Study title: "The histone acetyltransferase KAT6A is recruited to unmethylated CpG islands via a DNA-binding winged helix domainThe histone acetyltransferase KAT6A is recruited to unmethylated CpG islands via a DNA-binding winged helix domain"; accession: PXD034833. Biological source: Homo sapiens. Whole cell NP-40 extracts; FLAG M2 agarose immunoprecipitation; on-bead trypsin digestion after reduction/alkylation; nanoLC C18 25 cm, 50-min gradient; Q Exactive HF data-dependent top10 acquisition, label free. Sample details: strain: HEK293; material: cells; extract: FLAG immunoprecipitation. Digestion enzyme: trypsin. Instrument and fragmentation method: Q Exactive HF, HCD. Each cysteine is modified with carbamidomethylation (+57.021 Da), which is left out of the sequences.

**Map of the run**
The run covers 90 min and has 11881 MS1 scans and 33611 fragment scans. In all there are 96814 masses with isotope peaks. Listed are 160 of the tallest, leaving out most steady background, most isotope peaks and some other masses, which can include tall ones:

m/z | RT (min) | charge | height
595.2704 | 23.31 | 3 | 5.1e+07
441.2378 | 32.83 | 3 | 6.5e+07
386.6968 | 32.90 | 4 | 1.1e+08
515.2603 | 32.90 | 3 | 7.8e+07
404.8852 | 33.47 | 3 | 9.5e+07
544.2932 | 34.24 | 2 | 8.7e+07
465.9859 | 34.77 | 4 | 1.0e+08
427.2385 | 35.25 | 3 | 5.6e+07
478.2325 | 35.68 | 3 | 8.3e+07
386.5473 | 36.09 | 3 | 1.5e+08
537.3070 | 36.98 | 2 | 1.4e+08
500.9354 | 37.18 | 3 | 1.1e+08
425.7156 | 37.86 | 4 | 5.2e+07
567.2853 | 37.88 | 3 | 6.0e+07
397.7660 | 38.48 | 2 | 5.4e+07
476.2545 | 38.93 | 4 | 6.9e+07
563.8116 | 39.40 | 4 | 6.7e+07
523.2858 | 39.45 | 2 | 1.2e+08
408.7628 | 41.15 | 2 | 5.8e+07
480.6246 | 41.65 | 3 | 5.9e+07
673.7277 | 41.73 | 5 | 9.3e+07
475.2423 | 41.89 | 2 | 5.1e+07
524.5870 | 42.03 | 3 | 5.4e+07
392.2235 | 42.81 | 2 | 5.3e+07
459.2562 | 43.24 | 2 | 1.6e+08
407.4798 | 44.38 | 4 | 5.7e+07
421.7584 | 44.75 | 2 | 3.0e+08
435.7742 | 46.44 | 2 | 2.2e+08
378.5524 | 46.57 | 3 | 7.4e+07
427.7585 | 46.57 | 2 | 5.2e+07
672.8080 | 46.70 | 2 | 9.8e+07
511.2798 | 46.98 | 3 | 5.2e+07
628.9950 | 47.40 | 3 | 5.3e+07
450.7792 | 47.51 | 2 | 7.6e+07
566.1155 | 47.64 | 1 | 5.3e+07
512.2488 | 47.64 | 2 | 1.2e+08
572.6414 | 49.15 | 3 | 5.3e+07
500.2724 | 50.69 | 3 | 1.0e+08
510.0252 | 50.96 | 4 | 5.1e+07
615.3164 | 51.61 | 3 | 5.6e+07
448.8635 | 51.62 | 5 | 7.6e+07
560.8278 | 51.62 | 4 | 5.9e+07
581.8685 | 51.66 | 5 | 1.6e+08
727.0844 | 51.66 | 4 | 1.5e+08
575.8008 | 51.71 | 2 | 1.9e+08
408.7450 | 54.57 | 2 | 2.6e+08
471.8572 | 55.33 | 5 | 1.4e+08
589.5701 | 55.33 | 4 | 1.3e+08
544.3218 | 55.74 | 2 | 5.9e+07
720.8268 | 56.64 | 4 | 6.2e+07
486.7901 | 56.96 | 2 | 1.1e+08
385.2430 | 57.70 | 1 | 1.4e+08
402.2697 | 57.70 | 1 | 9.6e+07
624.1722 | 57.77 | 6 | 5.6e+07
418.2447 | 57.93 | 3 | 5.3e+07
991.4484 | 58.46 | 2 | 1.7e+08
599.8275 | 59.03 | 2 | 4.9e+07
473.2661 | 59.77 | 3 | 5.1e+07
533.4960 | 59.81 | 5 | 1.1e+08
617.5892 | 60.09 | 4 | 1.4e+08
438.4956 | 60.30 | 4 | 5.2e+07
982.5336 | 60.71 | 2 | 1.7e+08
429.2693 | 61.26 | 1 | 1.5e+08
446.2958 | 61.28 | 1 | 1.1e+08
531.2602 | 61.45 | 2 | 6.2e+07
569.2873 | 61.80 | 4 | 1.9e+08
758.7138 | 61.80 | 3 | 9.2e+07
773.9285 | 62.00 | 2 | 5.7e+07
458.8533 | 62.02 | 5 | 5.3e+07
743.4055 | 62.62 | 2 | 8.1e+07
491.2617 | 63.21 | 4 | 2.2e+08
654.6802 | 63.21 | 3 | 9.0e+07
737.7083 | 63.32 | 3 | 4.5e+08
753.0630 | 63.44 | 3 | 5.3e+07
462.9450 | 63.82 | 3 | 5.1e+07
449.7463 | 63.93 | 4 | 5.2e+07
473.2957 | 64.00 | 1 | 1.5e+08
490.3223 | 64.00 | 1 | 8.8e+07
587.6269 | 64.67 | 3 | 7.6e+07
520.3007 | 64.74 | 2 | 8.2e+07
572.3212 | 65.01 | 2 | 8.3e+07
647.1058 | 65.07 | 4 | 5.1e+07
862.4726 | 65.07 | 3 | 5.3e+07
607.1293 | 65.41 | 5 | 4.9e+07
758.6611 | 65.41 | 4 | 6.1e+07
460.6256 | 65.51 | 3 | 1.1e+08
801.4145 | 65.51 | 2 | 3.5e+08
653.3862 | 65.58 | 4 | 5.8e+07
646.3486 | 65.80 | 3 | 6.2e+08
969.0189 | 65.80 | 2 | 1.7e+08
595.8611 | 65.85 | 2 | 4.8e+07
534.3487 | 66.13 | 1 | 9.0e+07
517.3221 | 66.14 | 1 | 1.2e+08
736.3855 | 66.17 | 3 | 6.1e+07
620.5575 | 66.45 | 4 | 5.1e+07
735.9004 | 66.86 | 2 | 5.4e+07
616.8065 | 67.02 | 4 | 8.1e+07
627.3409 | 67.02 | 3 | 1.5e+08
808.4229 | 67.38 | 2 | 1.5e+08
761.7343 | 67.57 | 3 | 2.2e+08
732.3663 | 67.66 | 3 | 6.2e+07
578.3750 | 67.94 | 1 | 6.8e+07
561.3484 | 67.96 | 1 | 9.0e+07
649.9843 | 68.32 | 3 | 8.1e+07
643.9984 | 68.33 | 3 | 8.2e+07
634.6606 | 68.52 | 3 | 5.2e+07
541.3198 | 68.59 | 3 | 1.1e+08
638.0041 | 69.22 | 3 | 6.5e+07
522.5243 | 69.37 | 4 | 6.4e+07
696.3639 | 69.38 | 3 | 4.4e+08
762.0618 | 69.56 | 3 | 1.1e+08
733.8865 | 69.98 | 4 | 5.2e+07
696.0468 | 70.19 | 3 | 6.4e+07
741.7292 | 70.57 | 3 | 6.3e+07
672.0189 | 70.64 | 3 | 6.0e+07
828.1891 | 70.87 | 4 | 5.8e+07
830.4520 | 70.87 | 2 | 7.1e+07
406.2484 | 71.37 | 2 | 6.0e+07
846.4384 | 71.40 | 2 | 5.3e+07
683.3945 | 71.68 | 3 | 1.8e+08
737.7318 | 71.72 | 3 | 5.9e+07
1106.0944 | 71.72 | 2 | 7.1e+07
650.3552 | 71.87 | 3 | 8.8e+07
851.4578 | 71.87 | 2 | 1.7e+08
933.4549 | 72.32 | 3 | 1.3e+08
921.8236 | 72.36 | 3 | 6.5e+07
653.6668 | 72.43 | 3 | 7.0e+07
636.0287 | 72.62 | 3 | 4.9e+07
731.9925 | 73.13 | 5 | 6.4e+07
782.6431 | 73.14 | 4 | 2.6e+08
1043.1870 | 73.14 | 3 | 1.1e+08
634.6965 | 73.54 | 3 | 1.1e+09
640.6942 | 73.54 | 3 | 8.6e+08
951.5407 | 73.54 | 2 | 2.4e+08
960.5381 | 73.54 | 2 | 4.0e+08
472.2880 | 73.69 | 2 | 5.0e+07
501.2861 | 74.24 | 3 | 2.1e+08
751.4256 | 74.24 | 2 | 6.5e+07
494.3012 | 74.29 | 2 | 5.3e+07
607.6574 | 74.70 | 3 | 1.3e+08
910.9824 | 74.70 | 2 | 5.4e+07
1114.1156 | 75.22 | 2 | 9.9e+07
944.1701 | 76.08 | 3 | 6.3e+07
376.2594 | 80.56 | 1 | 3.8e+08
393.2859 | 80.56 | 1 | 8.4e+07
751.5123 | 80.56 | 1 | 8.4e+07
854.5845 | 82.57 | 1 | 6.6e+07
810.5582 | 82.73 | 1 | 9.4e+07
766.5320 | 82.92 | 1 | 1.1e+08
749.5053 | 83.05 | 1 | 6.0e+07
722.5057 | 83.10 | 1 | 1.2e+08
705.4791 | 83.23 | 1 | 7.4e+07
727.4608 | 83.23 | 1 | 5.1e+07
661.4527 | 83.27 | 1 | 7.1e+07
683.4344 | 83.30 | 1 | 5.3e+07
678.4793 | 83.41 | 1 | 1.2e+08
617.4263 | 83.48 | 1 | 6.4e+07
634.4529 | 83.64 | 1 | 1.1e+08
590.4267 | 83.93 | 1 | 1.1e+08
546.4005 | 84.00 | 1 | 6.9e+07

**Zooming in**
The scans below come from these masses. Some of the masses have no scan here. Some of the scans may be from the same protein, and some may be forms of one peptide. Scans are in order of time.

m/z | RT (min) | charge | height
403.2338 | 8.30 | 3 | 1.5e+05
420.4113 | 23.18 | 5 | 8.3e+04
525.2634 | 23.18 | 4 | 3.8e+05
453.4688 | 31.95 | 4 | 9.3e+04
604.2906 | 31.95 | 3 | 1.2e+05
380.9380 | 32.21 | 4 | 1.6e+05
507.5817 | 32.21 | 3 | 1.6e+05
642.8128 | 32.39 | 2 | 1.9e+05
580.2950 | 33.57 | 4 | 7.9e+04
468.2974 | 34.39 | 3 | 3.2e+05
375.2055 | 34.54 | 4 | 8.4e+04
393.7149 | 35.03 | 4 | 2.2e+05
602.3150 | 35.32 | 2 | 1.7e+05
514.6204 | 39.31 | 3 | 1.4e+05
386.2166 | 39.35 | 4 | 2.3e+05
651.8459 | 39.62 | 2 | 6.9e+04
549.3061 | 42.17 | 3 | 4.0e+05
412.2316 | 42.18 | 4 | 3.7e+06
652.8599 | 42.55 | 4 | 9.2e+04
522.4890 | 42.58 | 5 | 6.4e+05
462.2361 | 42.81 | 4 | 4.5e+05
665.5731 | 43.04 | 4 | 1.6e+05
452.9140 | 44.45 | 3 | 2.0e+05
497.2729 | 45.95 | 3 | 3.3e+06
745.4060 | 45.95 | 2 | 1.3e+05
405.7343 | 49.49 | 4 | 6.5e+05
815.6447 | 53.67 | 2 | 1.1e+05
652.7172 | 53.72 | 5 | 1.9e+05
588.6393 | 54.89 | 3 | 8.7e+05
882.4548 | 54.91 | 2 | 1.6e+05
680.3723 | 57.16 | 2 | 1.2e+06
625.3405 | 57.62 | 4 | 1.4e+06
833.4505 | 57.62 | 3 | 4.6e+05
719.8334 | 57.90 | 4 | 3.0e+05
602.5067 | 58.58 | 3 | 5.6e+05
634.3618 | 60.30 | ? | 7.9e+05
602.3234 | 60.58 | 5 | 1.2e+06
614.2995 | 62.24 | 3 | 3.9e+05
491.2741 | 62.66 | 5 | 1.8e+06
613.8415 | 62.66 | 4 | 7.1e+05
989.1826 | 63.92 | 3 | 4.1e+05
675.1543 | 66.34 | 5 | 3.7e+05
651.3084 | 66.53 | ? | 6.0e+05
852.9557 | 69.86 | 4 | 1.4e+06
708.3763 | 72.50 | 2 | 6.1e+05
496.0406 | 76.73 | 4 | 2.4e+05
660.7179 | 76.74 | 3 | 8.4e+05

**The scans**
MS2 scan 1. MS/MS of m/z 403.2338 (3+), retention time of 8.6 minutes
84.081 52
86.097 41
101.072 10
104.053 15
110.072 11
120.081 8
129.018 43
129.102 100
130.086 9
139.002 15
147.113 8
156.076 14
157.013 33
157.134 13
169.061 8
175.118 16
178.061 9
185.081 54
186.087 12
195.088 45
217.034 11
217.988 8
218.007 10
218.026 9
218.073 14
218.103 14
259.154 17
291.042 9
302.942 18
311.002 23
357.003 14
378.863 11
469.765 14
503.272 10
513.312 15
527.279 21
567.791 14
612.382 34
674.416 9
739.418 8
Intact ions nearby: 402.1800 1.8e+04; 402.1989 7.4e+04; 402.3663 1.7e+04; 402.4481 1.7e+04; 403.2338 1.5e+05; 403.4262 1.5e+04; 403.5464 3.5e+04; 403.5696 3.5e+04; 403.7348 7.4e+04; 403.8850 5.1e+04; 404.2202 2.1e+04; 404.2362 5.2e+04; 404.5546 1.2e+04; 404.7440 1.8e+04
Assignment: unassigned

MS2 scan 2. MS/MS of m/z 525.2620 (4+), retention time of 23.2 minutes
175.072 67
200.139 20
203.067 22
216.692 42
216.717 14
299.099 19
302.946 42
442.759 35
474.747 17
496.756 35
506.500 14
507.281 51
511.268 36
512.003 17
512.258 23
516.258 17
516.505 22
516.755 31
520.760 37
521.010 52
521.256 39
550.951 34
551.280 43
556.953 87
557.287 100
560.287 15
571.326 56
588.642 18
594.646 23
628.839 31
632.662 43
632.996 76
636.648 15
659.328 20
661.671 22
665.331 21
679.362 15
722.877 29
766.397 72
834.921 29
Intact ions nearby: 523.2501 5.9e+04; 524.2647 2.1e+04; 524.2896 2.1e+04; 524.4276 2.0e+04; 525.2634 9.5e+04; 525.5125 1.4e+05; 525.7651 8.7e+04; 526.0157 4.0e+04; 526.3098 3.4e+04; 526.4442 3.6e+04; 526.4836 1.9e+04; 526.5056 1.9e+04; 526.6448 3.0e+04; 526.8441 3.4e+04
Assignment: DSNLHSSTDKEQAERKPR - 0.99
Peak identities: 175.07 = a2, 203.07 = b2, 299.10 = b3-H2O, 442.76 = y7²⁺, 474.75 = y16⁴⁺, 507.28 = y8²⁺, 511.27 = y13³⁺, 520.76 = prec-H2O⁴⁺, 521.01 = prec-NH3⁴⁺, 521.26 = prec-NH3⁴⁺+i, 556.95 = y14³⁺, 557.29 = y14³⁺+i, 571.33 = y9²⁺, 594.65 = y15³⁺, 628.84 = y10²⁺, 632.66 = y16³⁺, 633.00 = y16³⁺+i, 661.67 = y17³⁺, 679.36 = y11²⁺, 722.88 = y12²⁺, 766.40 = y13²⁺, 834.92 = y14²⁺

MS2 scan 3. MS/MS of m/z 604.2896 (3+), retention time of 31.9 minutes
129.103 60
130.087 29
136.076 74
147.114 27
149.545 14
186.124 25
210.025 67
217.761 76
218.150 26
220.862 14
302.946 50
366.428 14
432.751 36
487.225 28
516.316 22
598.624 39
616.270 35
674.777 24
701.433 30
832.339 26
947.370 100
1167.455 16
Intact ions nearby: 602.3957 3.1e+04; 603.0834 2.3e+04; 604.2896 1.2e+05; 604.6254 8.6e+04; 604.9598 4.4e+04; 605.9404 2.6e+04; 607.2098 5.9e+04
Assignment: RSNEETDDYGKAQVAK - 0.99
Peak identities: 129.10 = y1-H2O, 130.09 = y1-NH3, 136.08 = imm Y, 147.11 = y1, 186.12 = internal GK, 218.15 = y2, 432.75 = y8²⁺, 487.23 = b4, 516.32 = y5, 598.62 = prec-NH3³⁺, 616.27 = b5, 701.43 = y7, 832.34 = b7, 947.37 = b8, 1167.46 = b10

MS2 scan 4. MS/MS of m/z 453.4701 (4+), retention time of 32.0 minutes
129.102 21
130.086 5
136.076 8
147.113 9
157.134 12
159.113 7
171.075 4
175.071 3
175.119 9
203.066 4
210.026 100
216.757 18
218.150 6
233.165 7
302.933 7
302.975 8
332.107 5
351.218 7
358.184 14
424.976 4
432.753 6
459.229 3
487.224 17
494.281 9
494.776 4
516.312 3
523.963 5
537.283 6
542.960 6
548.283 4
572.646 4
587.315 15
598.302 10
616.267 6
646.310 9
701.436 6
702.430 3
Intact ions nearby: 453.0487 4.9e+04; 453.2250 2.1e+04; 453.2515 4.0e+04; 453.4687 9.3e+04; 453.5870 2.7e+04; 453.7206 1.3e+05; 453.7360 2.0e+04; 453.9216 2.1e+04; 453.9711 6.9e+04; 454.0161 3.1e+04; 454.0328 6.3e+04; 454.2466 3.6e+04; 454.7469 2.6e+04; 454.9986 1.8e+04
Same neutral mass as scan 3, at another charge and at about the same time. Shared peaks include that scan's b4, b5, y1, y2, y5, y7 and y8²⁺.
Assignment: RSNEETDDYGKAQVAK - 0.99
Peak identities: 129.10 = y1-H2O, 130.09 = y1-NH3, 136.08 = imm Y, 147.11 = y1, 159.11 = y3²⁺, 218.15 = y2, 332.11 = internal TDD, 351.22 = y7²⁺, 358.18 = b3, 432.75 = y8²⁺, 459.23 = a4, 487.22 = b4, 516.31 = y5, 598.30 = y11²⁺, 616.27 = b5, 701.44 = y7

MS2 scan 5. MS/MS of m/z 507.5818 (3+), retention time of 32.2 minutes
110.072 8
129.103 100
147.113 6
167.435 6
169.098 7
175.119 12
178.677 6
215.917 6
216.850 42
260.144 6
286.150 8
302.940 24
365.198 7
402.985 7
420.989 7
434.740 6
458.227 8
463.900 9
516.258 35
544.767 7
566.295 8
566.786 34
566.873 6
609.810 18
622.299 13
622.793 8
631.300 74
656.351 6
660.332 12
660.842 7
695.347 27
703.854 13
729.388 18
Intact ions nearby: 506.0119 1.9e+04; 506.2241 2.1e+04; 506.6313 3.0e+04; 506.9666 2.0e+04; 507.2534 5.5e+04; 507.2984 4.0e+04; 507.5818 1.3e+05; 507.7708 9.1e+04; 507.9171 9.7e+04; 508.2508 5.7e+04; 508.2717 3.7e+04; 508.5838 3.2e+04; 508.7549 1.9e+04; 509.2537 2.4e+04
Assignment: MKETPLSNCERR - 0.90
Peak identities: 175.12 = y1, 260.14 = b2, 463.90 = y11³⁺, 516.26 = y8²⁺, 566.79 = y9²⁺, 622.30 = y10-H2O²⁺, 622.79 = y10-NH3²⁺, 631.30 = y10²⁺, 695.35 = y11²⁺

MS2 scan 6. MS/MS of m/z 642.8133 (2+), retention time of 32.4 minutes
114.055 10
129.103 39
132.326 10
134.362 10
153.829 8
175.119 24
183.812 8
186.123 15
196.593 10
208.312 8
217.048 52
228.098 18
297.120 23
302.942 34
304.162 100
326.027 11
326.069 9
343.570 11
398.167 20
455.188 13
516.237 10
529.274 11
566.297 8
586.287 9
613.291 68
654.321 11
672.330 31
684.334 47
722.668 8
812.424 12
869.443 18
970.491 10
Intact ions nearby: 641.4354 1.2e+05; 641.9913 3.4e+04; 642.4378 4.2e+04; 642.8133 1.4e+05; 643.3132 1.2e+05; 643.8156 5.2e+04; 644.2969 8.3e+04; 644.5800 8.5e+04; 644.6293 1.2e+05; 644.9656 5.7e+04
Assignment: (+42.01)-ANSTGKAPPDER - 0.99
Peak identities: 114.06 = b1, 175.12 = y1, 186.12 = internal GK, 228.10 = b2, 297.12 = b3-H2O, 304.16 = y2, 398.17 = b4-H2O, 455.19 = b5-H2O, 516.24 = y4, 529.27 = y10²⁺, 586.29 = y11²⁺, 613.29 = y5, 654.32 = b7-H2O, 672.33 = b7, 684.33 = y6, 812.42 = y7, 869.44 = y8, 970.49 = y9

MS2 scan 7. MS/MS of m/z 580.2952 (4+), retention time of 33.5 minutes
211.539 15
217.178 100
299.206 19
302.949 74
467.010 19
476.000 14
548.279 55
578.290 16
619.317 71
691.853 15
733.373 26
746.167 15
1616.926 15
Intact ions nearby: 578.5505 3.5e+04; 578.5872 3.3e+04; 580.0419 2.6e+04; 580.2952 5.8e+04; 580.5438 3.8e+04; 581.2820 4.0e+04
Assignment: ARPPSGSSKATDLGGTSQAGTSQR at M+1 - 0.60; or other - 0.40
Peak identities: 548.28 = y5, 578.29 = b12²⁺, 619.32 = y6, 691.85 = b15²⁺, 733.37 = b16-H2O²⁺

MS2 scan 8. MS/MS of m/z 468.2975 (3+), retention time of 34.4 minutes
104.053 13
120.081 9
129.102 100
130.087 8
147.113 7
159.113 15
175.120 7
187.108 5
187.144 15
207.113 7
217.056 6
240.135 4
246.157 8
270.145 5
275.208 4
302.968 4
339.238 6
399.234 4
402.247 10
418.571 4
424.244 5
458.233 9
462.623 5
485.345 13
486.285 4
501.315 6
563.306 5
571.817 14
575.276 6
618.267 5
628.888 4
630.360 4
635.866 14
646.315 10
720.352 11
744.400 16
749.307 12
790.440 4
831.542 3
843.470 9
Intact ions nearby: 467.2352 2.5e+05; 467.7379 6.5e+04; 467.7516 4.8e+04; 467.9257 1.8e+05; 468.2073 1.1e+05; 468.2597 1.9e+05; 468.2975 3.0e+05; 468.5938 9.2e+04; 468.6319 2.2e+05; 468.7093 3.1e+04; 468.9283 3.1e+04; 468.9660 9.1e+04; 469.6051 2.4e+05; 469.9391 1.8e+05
Assignment: KQTTLAFKPIKK - 0.90
Peak identities: 120.08 = b2-H2O²⁺, 129.10 = y1-H2O, 130.09 = y1-NH3, 147.11 = y1, 240.14 = b2-NH3, 275.21 = y2, 462.62 = prec-NH3³⁺, 485.35 = y4, 628.89 = b11²⁺, 790.44 = b7, 831.54 = y7
Looks chimeric with: MKGNKVNEVLNR, 3+, precursor 467.93. Ions: 175.12 = y1, 402.25 = y3, 501.32 = y4, 630.36 = y5, 744.40 = y6, 843.47 = y7

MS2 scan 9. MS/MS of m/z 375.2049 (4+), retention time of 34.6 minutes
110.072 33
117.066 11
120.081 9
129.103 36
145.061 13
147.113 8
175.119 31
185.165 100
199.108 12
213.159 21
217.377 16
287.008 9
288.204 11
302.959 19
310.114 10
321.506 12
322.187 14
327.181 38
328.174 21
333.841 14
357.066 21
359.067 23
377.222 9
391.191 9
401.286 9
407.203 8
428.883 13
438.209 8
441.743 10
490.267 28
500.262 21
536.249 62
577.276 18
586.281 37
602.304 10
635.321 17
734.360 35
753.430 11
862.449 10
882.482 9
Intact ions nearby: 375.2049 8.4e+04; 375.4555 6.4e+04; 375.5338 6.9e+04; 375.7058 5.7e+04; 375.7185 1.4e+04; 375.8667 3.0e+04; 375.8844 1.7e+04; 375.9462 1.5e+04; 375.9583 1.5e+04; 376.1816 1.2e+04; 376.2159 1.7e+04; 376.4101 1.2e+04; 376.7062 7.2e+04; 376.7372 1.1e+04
Assignment: LVIGDHKSTSHFR at M+1 - 0.99
Peak identities: 110.07 = imm H, 120.08 = imm F, 175.12 = y1, 185.17 = a2, 213.16 = b2, 310.11 = internal GDH, 322.19 = y2, 333.84 = y8³⁺, 391.19 = y10³⁺, 428.88 = y11³⁺, 438.21 = internal GDHK, 500.26 = y8²⁺, 577.28 = y10-H2O²⁺, 586.28 = y10²⁺, 734.36 = y6, 862.45 = y7

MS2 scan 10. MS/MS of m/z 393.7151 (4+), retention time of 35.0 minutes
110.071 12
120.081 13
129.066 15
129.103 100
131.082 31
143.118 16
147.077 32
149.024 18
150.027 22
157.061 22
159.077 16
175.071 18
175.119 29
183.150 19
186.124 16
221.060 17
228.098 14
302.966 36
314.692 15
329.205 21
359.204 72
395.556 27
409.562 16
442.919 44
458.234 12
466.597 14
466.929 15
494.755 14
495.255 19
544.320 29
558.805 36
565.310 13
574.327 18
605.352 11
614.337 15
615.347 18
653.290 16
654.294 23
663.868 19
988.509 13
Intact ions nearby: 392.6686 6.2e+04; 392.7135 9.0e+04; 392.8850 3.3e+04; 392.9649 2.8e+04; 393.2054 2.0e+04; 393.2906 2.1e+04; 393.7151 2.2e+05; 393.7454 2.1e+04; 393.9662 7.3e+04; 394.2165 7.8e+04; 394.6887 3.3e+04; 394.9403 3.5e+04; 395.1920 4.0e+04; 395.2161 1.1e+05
Assignment: SSAPLKSEDLGKPSR - 0.99
Peak identities: 131.08 = internal SA-CO, 147.08 = a2, 157.06 = b2-H2O, 159.08 = internal SA, 175.07 = b2, 175.12 = y1, 186.12 = internal GK, 228.10 = b3-H2O, 329.21 = y6²⁺, 359.20 = y3, 442.92 = y12³⁺, 466.60 = y13³⁺, 466.93 = y13³⁺+i, 494.76 = y9²⁺, 544.32 = y5, 558.81 = y10²⁺, 615.35 = y11²⁺, 663.87 = y12²⁺, 988.51 = y9

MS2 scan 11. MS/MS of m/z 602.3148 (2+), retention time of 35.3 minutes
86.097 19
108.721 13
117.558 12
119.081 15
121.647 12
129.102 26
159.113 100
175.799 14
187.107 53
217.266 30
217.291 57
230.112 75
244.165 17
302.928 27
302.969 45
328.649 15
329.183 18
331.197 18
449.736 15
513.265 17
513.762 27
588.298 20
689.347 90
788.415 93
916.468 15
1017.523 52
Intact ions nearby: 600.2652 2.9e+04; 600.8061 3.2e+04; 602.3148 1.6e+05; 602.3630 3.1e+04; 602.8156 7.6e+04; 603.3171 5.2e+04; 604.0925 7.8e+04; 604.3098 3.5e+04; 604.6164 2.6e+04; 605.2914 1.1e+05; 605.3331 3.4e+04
Assignment: SVTQVTEQSPK - 0.99
Peak identities: 129.10 = y1-H2O, 159.11 = a2, 187.11 = b2, 230.11 = internal TQ, 244.17 = y2, 329.18 = internal VTQ, 331.20 = y3, 449.74 = y8-H2O²⁺, 588.30 = y5, 689.35 = y6, 788.42 = y7, 916.47 = y8, 1017.52 = y9

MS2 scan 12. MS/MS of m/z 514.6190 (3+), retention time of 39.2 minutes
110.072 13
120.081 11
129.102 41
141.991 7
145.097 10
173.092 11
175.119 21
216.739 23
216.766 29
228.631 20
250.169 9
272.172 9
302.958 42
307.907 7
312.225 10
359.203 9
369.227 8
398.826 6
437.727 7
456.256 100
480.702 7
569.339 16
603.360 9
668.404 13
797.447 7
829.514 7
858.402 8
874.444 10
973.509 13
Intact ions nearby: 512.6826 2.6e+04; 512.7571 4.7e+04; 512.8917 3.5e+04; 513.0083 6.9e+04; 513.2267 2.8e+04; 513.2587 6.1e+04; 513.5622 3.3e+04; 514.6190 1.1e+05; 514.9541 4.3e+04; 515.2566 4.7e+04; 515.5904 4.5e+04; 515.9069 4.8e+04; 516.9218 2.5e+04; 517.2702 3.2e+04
Assignment: GKKTQMAEVLPSPR - 0.98
Peak identities: 175.12 = y1, 228.63 = y4²⁺, 272.17 = y2, 359.20 = y3, 437.73 = b8²⁺, 456.26 = y4, 569.34 = y5, 668.40 = y6, 797.45 = y7, 874.44 = b8, 973.51 = b9

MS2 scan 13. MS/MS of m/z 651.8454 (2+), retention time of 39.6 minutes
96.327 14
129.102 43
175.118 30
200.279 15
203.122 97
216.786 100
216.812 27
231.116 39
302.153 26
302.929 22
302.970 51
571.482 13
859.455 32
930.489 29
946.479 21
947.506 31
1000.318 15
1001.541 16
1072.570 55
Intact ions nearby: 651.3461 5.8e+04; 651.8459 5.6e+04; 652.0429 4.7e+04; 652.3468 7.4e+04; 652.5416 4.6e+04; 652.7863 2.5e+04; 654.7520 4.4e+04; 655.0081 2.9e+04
Assignment: MVAAANEIAKER - 0.90
Peak identities: 175.12 = y1, 203.12 = a2, 231.12 = b2, 302.15 = b3, 859.46 = y7, 930.49 = y8, 1001.54 = y9, 1072.57 = y10

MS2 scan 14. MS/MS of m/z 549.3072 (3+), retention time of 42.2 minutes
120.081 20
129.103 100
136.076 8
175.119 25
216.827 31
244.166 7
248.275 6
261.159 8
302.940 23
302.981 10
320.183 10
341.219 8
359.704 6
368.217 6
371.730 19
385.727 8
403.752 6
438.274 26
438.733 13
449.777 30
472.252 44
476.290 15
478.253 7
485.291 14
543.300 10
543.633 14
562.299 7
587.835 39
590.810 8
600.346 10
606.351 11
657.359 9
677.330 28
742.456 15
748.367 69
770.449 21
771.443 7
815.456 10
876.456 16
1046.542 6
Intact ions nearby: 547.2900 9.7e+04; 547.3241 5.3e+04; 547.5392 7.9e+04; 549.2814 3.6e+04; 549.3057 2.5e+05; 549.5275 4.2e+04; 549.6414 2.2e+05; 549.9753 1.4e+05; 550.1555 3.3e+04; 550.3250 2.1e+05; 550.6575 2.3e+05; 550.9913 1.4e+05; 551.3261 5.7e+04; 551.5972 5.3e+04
Assignment: RLSDKGLKAELMER - 0.99
Peak identities: 175.12 = y1, 320.18 = b6-H2O²⁺, 385.73 = b7²⁺, 438.73 = y7²⁺, 449.78 = b8²⁺, 472.25 = b4, 476.29 = b9-H2O²⁺, 485.29 = b9²⁺, 543.30 = prec-H2O³⁺, 543.63 = prec-NH3³⁺, 587.84 = y10²⁺, 600.35 = b5, 606.35 = b11²⁺, 657.36 = b6, 677.33 = y5, 742.46 = a7, 748.37 = y6, 770.45 = b7, 876.46 = y7

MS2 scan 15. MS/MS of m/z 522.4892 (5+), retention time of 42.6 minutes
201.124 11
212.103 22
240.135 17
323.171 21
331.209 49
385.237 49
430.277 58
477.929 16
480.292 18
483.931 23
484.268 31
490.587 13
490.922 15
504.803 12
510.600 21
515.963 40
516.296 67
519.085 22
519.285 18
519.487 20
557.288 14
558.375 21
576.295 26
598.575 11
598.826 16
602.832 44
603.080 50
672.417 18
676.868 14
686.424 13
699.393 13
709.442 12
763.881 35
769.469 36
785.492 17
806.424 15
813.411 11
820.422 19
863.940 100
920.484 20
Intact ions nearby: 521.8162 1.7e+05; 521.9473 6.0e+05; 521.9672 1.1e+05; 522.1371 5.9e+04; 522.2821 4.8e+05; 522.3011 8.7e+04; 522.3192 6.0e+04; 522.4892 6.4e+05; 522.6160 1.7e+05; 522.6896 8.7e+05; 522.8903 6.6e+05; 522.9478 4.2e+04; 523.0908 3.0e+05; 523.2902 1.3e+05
Assignment: TVKRPAEDTDRETVAGIPNKVGVR - 0.90
Peak identities: 201.12 = b2, 212.10 = internal PN, 331.21 = y3, 385.24 = y7²⁺, 430.28 = y4, 519.09 = prec-NH3⁵⁺, 519.29 = prec-NH3⁵⁺+i, 519.49 = prec-NH3⁵⁺+2i, 558.38 = y5, 576.30 = b16³⁺, 672.42 = y6, 769.47 = y7, 863.94 = b16²⁺, 920.48 = b17²⁺

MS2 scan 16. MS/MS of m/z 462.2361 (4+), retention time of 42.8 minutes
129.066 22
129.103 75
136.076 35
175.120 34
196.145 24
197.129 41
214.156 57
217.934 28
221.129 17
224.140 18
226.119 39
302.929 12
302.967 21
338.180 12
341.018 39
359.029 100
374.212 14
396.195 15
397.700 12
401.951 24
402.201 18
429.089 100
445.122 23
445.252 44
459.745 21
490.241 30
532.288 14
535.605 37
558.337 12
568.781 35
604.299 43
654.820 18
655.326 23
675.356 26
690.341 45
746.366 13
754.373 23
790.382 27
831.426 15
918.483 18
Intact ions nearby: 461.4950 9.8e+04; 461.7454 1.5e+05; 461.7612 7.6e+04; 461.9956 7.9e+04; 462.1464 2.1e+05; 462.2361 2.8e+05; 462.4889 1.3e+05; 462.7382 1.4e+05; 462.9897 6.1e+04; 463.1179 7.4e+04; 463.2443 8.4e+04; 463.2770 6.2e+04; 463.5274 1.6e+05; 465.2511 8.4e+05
Assignment: QIPQATASMKDGKWER - 0.99
Peak identities: 175.12 = y1, 214.16 = a2, 224.14 = b2-H2O, 338.18 = y5²⁺, 401.95 = y14⁴⁺, 402.20 = y14⁴⁺+i, 459.75 = y7²⁺, 490.24 = y3, 535.61 = y14³⁺, 568.78 = y9²⁺, 604.30 = y10²⁺, 654.82 = y11²⁺, 655.33 = y11²⁺+i, 675.36 = y5, 690.34 = y12²⁺, 754.37 = y13²⁺, 790.38 = y6, 918.48 = y7

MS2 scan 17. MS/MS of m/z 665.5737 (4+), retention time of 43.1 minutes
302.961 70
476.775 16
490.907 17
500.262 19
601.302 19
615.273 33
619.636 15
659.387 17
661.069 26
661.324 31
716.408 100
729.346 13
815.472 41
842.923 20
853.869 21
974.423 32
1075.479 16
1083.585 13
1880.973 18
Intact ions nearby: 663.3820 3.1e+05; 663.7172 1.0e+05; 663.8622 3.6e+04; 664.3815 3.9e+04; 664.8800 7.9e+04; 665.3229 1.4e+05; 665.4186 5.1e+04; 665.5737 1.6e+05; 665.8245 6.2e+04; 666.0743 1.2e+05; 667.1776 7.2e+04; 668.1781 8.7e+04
Assignment: RGATNTSNGDTKENEMHVGSLLNGR at M+1 - 0.90
Peak identities: 476.78 = y9²⁺, 500.26 = b5, 601.30 = b6, 615.27 = b17³⁺, 619.64 = y17³⁺, 659.39 = y6, 661.07 = prec-NH3⁴⁺, 661.32 = prec-NH3⁴⁺+i, 716.41 = y7, 815.47 = y8, 842.92 = y15²⁺, 853.87 = b16²⁺, 974.42 = b10, 1075.48 = b11, 1083.59 = y10

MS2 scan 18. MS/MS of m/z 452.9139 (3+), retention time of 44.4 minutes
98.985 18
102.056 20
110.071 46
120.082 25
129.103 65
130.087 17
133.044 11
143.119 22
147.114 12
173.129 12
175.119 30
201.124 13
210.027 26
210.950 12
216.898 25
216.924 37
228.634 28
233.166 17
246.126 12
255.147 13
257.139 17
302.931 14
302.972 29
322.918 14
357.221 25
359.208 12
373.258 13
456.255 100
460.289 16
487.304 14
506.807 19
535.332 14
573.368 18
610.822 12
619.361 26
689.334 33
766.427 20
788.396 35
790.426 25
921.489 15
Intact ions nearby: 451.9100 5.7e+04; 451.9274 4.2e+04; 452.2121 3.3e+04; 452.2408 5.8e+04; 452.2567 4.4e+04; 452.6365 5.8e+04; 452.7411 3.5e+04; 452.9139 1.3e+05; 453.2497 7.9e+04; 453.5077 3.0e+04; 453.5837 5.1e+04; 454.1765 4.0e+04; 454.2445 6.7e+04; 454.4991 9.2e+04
Relative to scan 12, the neutral mass is about 185.12 Da lighter. Recurring here: that scan's y1, y3, y4 and y4²⁺. Shifted by that mass: that scan's b8 to 689.33 (b6 here), b9 to 788.40 (b7 here).
Assignment: KTQMAEVLPSPR - 0.90
Peak identities: 102.06 = imm E, 175.12 = y1, 228.63 = y4²⁺, 255.15 = y2-NH3, 359.21 = y3, 456.26 = y4, 689.33 = b6, 788.40 = b7

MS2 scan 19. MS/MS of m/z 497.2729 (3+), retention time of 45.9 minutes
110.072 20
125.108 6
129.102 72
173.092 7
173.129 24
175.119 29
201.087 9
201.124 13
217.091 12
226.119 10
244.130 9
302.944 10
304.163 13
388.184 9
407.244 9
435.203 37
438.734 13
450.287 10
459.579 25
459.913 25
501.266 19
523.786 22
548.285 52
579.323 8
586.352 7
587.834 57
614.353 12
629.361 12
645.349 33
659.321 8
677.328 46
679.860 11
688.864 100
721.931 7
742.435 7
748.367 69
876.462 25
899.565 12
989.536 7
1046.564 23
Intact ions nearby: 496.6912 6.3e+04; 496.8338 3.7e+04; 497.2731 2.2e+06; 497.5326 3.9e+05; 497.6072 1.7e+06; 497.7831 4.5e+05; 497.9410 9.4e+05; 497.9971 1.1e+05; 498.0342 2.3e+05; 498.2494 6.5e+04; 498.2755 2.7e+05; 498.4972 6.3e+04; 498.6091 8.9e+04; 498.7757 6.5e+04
Compared with scan 14, this peptide measures about 156.10 Da lighter. Recurring here: that scan's y1, y5, y6, y7, y7²⁺ and y10²⁺. Shifted by that mass, divided by the ion's charge: that scan's b6 to 501.27 (b5 here), b7 to 614.35 (b6 here), b9²⁺ to 407.24 (b8²⁺ here).
Assignment: LSDKGLKAELMER - 0.99
Peak identities: 173.09 = internal AE-CO, 173.13 = a2, 175.12 = y1, 201.09 = internal AE, 201.12 = b2, 244.13 = internal DK, 304.16 = y2, 388.18 = internal SDKG, 407.24 = b8²⁺, 435.20 = y3, 438.73 = y7²⁺, 459.58 = y12³⁺, 459.91 = y12³⁺+i, 501.27 = b5, 523.79 = y9²⁺, 548.29 = y4, 579.32 = y10-NH3²⁺, 586.35 = a6, 587.83 = y10²⁺, 614.35 = b6, 645.35 = y11²⁺, 659.32 = y5-H2O, 677.33 = y5, 679.86 = y12-H2O²⁺, 688.86 = y12²⁺, 748.37 = y6, 876.46 = y7, 989.54 = y8, 1046.56 = y9

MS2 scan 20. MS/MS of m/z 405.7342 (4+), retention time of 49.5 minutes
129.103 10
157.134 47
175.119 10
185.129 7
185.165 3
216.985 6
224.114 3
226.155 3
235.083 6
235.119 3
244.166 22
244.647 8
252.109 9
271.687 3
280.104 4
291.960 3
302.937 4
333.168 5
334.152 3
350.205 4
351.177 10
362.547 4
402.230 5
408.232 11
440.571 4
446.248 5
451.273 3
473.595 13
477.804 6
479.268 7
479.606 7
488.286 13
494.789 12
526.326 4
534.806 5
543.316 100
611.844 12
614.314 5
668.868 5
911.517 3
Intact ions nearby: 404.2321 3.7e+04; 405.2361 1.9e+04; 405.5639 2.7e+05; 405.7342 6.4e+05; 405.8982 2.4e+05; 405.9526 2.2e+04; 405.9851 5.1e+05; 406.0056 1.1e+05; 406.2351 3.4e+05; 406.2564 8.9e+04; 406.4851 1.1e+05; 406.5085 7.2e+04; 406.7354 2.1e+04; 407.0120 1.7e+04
Assignment: AIVNHPSAALMALRR - 0.99
Peak identities: 157.13 = a2, 175.12 = y1, 185.13 = b2, 224.11 = internal NH-CO, 235.12 = internal HP, 252.11 = internal NH, 351.18 = internal VNH, 362.55 = y10³⁺, 408.23 = y11³⁺, 446.25 = y12³⁺, 451.27 = y8²⁺, 479.27 = y13³⁺, 479.61 = y13³⁺+i, 494.79 = y9²⁺, 534.81 = y10-NH3²⁺, 543.32 = y10²⁺, 611.84 = y11²⁺, 668.87 = y12²⁺

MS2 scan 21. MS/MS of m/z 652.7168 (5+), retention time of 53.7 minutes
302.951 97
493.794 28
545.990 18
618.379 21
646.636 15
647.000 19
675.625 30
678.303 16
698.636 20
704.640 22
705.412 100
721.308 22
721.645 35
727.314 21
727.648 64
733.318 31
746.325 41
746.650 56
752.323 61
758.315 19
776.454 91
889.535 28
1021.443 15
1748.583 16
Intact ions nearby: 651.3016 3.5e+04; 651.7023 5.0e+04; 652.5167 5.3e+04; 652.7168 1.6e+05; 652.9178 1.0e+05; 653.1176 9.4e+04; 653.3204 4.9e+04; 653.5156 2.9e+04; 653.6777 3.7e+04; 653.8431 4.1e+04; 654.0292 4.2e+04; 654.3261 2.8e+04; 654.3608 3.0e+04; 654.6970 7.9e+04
Assignment: EGKDNVPEHFSGRAEDADSSSGPLASSSLLAK at M+1 - 0.60; or other - 0.40
Peak identities: 493.79 = y10²⁺, 618.38 = y6, 705.41 = y7, 758.32 = b22³⁺, 776.45 = y8, 889.54 = y9, 1021.44 = b19²⁺

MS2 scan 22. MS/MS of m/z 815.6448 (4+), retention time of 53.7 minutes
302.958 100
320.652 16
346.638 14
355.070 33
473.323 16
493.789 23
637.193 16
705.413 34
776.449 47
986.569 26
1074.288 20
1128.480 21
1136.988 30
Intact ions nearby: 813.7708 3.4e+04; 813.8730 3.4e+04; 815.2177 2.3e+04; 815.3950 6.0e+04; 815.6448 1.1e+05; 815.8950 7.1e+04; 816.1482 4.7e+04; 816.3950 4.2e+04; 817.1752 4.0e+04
Assignment: EGKDNVPEHFSGRAEDADSSSGPLASSSLLAK at M+1 - 0.60; or other - 0.40
Peak identities: 493.79 = y10²⁺, 705.41 = y7, 776.45 = y8, 1128.48 = b22-NH3²⁺, 1136.99 = b22²⁺

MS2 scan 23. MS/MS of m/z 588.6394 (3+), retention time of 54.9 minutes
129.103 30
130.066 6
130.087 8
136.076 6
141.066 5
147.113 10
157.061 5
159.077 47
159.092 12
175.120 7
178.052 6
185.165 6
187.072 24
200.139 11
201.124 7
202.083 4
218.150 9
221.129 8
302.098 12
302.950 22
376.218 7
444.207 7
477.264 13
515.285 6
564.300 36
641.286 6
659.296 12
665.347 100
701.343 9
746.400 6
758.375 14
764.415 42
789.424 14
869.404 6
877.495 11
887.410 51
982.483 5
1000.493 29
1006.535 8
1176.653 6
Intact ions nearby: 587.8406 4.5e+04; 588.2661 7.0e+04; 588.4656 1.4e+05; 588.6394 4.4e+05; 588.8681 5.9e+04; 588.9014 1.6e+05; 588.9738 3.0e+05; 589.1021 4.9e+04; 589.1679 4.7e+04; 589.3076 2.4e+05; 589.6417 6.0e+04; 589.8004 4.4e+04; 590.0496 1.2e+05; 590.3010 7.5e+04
Assignment: DADASKAVEIVTSTSAAK - 0.99
Peak identities: 129.10 = y1-H2O, 130.09 = y1-NH3, 147.11 = y1, 159.08 = a2, 187.07 = b2, 200.14 = y2-H2O, 201.12 = y2-NH3, 218.15 = y2, 302.10 = b3, 376.22 = y4, 444.21 = b9²⁺, 477.26 = y5, 564.30 = y6, 641.29 = b7-H2O, 659.30 = b7, 665.35 = y7, 746.40 = y8-H2O, 758.38 = b8, 764.42 = y8, 789.42 = y16²⁺, 869.40 = b9-H2O, 877.50 = y9, 887.41 = b9, 982.48 = b10-H2O, 1000.49 = b10, 1006.54 = y10, 1176.65 = y12

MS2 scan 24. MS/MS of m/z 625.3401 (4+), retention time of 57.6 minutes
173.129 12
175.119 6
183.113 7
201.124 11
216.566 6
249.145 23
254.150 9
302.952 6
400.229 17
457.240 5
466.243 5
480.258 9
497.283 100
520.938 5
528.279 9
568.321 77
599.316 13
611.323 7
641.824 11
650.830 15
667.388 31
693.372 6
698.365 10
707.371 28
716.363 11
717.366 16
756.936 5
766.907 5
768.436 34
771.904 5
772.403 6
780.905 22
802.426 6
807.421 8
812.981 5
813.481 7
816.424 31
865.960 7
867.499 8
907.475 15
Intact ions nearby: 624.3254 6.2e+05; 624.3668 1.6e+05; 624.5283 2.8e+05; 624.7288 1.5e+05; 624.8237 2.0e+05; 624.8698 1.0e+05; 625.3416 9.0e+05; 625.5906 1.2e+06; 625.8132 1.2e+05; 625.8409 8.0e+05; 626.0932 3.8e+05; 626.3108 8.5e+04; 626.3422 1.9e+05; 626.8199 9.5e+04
Assignment: GAAKEAAGKSSGPTSLFAVTVAPPGAR - 0.99
Peak identities: 173.13 = internal SL-CO, 175.12 = y1, 183.11 = internal SL-H2O, 201.12 = internal SL, 249.15 = y5²⁺, 400.23 = y4, 457.24 = b5, 480.26 = y5-NH3, 497.28 = y5, 520.94 = b17³⁺, 528.28 = b6, 568.32 = y6, 599.32 = b7, 611.32 = b20³⁺, 641.82 = b15-H2O²⁺, 650.83 = b15²⁺, 667.39 = y7, 698.37 = b16-H2O²⁺, 707.37 = b16²⁺, 768.44 = y8, 771.90 = b17-H2O²⁺, 772.40 = b17-H2O²⁺+i, 780.91 = b17²⁺, 807.42 = b18-H2O²⁺, 816.42 = b18²⁺, 865.96 = b19²⁺, 867.50 = y9, 907.48 = b20-H2O²⁺

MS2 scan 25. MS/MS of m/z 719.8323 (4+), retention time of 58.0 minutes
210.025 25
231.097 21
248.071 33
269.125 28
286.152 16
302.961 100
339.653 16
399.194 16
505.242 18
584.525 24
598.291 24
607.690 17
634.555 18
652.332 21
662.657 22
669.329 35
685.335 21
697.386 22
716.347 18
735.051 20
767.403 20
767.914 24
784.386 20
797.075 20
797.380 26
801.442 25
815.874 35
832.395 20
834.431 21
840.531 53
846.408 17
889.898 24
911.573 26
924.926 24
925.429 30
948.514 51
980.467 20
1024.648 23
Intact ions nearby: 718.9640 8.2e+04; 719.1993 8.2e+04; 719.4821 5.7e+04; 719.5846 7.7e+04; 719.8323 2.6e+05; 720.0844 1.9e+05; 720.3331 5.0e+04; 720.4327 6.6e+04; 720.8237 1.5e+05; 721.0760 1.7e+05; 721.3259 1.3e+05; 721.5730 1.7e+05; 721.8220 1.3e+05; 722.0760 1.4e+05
Assignment: ERPSQAQTEAFWENKQMENNFYK at M+1 - 0.85; or other - 0.15
Peak identities: 269.13 = b2-NH3, 286.15 = b2, 399.19 = b7²⁺, 505.24 = b9-H2O²⁺, 598.29 = b5, 669.33 = b6, 685.34 = y5, 716.35 = b12²⁺, 797.38 = b7, 815.87 = y12²⁺, 924.93 = y14²⁺, 925.43 = y14²⁺+i

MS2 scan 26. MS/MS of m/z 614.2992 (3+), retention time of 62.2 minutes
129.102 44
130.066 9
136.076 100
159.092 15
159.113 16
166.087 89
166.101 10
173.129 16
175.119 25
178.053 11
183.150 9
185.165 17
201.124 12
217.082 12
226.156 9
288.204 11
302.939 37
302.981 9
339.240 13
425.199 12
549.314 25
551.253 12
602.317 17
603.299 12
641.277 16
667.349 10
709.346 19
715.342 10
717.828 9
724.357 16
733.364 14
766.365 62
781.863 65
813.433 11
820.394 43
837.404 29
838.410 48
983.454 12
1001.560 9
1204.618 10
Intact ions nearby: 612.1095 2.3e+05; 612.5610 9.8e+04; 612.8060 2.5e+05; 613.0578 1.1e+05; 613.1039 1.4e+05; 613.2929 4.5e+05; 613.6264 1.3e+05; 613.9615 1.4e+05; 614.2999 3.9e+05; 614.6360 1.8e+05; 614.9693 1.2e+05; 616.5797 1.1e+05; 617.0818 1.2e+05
Assignment: KPIKYLEESDEDDLF - 0.99
Peak identities: 136.08 = imm Y, 166.09 = y1, 217.08 = internal ES, 226.16 = b2, 339.24 = b3, 602.32 = b10²⁺, 715.34 = b12-H2O²⁺, 724.36 = b12²⁺, 781.86 = b13²⁺, 838.41 = b14²⁺, 1001.56 = b8

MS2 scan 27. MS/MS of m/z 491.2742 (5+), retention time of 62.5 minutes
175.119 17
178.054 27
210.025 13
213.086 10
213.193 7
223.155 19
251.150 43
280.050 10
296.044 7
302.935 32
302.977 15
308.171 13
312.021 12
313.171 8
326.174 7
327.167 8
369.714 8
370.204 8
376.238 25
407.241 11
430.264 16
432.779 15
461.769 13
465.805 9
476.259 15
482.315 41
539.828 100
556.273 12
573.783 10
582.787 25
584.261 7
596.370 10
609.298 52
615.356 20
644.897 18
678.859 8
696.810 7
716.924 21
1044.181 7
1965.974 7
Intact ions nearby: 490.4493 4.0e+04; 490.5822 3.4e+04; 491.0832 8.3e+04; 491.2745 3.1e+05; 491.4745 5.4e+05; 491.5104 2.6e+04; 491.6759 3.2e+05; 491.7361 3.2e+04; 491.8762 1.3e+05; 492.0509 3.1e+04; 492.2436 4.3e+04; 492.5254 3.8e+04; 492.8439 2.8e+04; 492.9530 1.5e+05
Assignment: HLGVSDPDAKGSPIDVLHGLIRR - 0.99
Peak identities: 175.12 = y1, 213.09 = internal DP, 223.16 = a2, 251.15 = b2, 308.17 = b3, 326.17 = internal PID, 376.24 = y6²⁺, 407.24 = b4, 430.26 = y11³⁺, 432.78 = y7²⁺, 476.26 = b5-H2O, 482.32 = y8²⁺, 539.83 = y9²⁺, 556.27 = internal PDAKGS, 573.78 = b12-H2O²⁺, 582.79 = b12²⁺, 596.37 = y10²⁺, 609.30 = b6, 615.36 = y17³⁺, 644.90 = y11²⁺, 716.92 = y13²⁺

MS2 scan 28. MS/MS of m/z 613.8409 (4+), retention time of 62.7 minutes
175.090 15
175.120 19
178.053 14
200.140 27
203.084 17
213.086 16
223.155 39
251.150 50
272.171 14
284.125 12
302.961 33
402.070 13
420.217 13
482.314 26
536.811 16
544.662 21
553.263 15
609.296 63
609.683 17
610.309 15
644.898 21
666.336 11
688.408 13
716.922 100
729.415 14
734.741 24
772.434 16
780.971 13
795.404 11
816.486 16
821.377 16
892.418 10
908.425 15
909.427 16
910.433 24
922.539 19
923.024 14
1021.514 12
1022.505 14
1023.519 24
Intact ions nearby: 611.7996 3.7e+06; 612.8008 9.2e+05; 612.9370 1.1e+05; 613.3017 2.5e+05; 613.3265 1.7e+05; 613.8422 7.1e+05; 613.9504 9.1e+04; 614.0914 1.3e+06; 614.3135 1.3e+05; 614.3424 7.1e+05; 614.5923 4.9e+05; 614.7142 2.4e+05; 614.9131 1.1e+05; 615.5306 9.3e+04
The same neutral mass as scan 27, at another charge and at about the same time. Recurring here: scan 27's b2, b6, y1, y8²⁺, y11²⁺ and y13²⁺.
Assignment: HLGVSDPDAKGSPIDVLHGLIRR - 0.90
Peak identities: 175.12 = y1, 200.14 = internal AK, 213.09 = internal DP, 223.16 = a2, 251.15 = b2, 284.13 = internal PDA, 482.31 = y8²⁺, 544.66 = y15³⁺, 609.30 = b6, 644.90 = y11²⁺, 688.41 = y12²⁺, 716.92 = y13²⁺, 734.74 = y21³⁺, 772.43 = y22³⁺, 780.97 = y14²⁺, 816.49 = y15²⁺, 821.38 = b8, 892.42 = b9, 922.54 = y17²⁺

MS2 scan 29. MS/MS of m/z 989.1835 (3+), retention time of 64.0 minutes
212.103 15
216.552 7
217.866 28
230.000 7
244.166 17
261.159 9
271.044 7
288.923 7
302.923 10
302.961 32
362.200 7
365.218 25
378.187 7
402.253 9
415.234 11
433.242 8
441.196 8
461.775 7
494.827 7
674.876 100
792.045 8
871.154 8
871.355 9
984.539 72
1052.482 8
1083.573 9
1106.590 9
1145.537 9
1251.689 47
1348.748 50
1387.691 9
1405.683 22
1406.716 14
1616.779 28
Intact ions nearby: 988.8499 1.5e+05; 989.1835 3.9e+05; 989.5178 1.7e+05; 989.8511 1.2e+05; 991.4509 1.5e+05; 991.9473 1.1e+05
Assignment: FLTALGNEKQSDTPNPPAVPLQVDSTPK at M+1 - 0.90
Peak identities: 212.10 = internal PN, 244.17 = y2, 261.16 = b2, 365.22 = internal PPAV, 415.23 = b4-H2O, 433.24 = b4, 674.88 = y13²⁺, 984.54 = y9, 1251.69 = y12, 1348.75 = y13, 1387.69 = b13-H2O, 1405.68 = b13, 1616.78 = b15

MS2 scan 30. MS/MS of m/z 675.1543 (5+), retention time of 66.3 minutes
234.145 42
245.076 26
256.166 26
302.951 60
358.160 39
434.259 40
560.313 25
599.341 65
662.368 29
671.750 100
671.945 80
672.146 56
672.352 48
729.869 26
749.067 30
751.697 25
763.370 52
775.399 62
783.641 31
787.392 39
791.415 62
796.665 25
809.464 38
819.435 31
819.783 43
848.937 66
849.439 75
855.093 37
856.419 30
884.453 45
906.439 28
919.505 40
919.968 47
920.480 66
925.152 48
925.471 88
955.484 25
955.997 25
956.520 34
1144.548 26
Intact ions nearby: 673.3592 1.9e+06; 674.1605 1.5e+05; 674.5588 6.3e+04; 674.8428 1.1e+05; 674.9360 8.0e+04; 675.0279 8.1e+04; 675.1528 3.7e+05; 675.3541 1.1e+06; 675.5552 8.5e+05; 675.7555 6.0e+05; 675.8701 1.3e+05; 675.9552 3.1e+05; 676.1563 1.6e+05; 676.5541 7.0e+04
Assignment: KLDELPIFKSEFITHDSHDSIKELDSLSK - 0.90
Peak identities: 234.15 = y2, 245.08 = internal DE, 358.16 = internal LDE, 434.26 = y4, 560.31 = y10²⁺, 599.34 = b5, 662.37 = y6, 671.75 = prec-NH3⁵⁺, 671.95 = prec-NH3⁵⁺+i, 672.15 = prec-NH3⁵⁺+2i, 672.35 = prec-NH3⁵⁺+3i, 729.87 = y13²⁺, 751.70 = b19³⁺, 763.37 = y20³⁺, 787.39 = y14²⁺, 791.42 = y7, 809.46 = b7, 855.09 = y22³⁺, 906.44 = y16²⁺, 919.51 = y8, 925.15 = y24³⁺, 1144.55 = y20²⁺

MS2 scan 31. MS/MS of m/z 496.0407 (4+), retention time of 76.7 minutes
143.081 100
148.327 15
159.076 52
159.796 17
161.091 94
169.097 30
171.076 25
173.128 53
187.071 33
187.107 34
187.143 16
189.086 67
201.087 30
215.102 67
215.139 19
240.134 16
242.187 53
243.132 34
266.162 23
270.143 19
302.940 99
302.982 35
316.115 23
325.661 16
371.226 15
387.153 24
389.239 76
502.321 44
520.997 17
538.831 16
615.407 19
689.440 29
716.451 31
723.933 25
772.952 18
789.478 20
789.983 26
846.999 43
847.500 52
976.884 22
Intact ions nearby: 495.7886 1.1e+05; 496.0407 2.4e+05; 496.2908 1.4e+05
Assignment: STVDAEAVHKLLTLIKEL at M+1 - 0.90
Peak identities: 161.09 = a2, 171.08 = b2-H2O, 189.09 = b2, 243.13 = y2-H2O, 270.14 = b3-H2O, 316.12 = internal DAE, 371.23 = y3-H2O, 387.15 = internal DAEA, 389.24 = y3, 502.32 = y4, 615.41 = y5, 689.44 = y12²⁺, 716.45 = y6, 789.48 = y14²⁺, 789.98 = y14²⁺+i, 847.00 = y15²⁺, 847.50 = y15²⁺+i

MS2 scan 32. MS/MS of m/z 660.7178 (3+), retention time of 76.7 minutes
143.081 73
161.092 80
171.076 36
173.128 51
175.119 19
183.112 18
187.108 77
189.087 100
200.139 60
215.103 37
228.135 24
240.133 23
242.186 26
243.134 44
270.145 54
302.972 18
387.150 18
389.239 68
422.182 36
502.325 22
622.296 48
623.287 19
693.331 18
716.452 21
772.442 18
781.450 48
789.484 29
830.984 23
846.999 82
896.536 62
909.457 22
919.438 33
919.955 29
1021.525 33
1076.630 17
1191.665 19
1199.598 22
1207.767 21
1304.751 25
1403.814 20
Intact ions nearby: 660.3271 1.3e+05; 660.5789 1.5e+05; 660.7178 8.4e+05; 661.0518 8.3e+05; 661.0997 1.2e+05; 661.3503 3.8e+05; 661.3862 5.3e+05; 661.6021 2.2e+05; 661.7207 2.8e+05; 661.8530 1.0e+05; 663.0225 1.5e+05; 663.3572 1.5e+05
Assignment: STVDAEAVHKLLTLIKEL - 0.90
Peak identities: 161.09 = a2, 171.08 = b2-H2O, 187.11 = internal VD-CO, 189.09 = b2, 215.10 = internal VD, 242.19 = internal KL, 243.13 = y2-H2O, 270.15 = b3-H2O, 387.15 = internal DAEA, 389.24 = y3, 502.33 = y4, 716.45 = y6, 789.48 = y14²⁺, 847.00 = y15²⁺, 896.54 = y16²⁺, 1207.77 = y10

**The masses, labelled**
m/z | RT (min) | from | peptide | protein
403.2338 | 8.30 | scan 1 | no label | -
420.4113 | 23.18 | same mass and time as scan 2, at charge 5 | DSNLHSSTDKEQAERKPR | MAP7D3
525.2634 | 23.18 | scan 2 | DSNLHSSTDKEQAERKPR | MAP7D3
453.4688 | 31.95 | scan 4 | RSNEETDDYGKAQVAK | CDK12
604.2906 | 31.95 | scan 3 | RSNEETDDYGKAQVAK | CDK12
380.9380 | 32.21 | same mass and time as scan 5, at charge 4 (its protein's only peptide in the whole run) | MKETPLSNCERR | EXOSC9 (rests on one peptide)
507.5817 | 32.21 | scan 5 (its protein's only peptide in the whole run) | MKETPLSNCERR | EXOSC9 (rests on one peptide)
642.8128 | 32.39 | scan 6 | (+42.01)-ANSTGKAPPDER | ARID2
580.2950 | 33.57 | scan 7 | ARPPSGSSKATDLGGTSQAGTSQR at M+1 (uncertain) | ZC3HAV1, if the peptide is right
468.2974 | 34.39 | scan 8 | KQTTLAFKPIKK | TOP2A
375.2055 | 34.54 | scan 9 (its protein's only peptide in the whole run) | LVIGDHKSTSHFR at M+1 | SMAP (rests on one peptide)
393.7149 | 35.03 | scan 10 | SSAPLKSEDLGKPSR | SETD2
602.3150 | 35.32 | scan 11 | SVTQVTEQSPK | ZNF638
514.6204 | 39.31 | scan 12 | GKKTQMAEVLPSPR | TOP2A
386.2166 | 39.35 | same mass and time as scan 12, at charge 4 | GKKTQMAEVLPSPR | TOP2A
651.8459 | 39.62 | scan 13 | MVAAANEIAKER | MAP7D3
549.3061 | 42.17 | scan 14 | RLSDKGLKAELMER | HNRNPU
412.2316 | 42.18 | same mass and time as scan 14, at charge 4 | RLSDKGLKAELMER | HNRNPU
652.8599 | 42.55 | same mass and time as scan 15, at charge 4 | TVKRPAEDTDRETVAGIPNKVGVR | ARID2
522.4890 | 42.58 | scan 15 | TVKRPAEDTDRETVAGIPNKVGVR | ARID2
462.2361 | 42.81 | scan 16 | QIPQATASMKDGKWER | PHGDH
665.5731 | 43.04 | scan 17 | RGATNTSNGDTKENEMHVGSLLNGR at M+1 | ARID2
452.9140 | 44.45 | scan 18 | KTQMAEVLPSPR | TOP2A
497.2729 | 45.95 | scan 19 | LSDKGLKAELMER | HNRNPU
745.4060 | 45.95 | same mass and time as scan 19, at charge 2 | LSDKGLKAELMER | HNRNPU
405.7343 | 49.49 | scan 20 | AIVNHPSAALMALRR | ARID2
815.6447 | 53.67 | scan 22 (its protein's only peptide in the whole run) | EGKDNVPEHFSGRAEDADSSSGPLASSSLLAK at M+1 (uncertain) | ERCC6, if the peptide is right (rests on one peptide)
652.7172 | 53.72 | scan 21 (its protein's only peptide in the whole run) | EGKDNVPEHFSGRAEDADSSSGPLASSSLLAK at M+1 (uncertain) | ERCC6, if the peptide is right (rests on one peptide)
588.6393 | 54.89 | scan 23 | DADASKAVEIVTSTSAAK | ZNF638
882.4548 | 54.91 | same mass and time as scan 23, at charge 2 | DADASKAVEIVTSTSAAK | ZNF638
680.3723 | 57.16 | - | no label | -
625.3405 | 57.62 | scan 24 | GAAKEAAGKSSGPTSLFAVTVAPPGAR | HNRNPU
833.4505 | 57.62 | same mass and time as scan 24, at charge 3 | GAAKEAAGKSSGPTSLFAVTVAPPGAR | HNRNPU
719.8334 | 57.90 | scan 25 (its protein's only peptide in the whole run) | ERPSQAQTEAFWENKQMENNFYK at M+1 | ERCC6 (rests on one peptide)
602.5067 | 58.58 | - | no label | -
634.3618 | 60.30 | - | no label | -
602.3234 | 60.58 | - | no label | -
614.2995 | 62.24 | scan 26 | KPIKYLEESDEDDLF | TOP2A
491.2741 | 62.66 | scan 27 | HLGVSDPDAKGSPIDVLHGLIRR | WIZ
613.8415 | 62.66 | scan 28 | HLGVSDPDAKGSPIDVLHGLIRR | WIZ
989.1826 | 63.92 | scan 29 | FLTALGNEKQSDTPNPPAVPLQVDSTPK at M+1 | SETD2
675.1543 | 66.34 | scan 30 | KLDELPIFKSEFITHDSHDSIKELDSLSK | SETD2
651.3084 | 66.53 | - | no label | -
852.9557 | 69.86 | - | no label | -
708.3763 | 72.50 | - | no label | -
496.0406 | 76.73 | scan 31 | STVDAEAVHKLLTLIKEL at M+1 | MSH6
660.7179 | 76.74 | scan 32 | STVDAEAVHKLLTLIKEL | MSH6

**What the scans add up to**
- Scans 2 and 13: 2 peptides of MAP7 domain-containing protein 3 (MAP7D3, Q8IWC1). These scans cover residues 23-34 and 228-245 of its 876 residues.
- Scans 6, 15, 17 and 20: 4 peptides of AT-rich interactive domain-containing protein 2 (ARID2, Q68CP9). These scans cover residues 2-13, 1273-1297, 1514-1537 and 1732-1746 of its 1835 residues.
- Scans 8, 12, 18 and 26: 4 peptides of DNA topoisomerase 2-alpha (TOP2A, P11388). These scans cover residues 1202-1215, 1276-1287 and 1517-1531 of its 1531 residues.
- Scans 10, 29 and 30: 3 peptides of Histone-lysine N-methyltransferase SETD2 (SETD2, Q9BYW2). These scans cover residues 88-115, 354-368 and 629-657 of its 2564 residues.
- Scans 11 and 23: 2 peptides of Zinc finger protein 638 (ZNF638, Q14966). These scans cover residues 120-130 and 777-794 of its 1978 residues.
- Scans 14, 19 and 24: 3 peptides of Heterogeneous nuclear ribonucleoprotein U (HNRNPU, Q00839). These scans cover residues 24-37 and 178-204 of its 825 residues.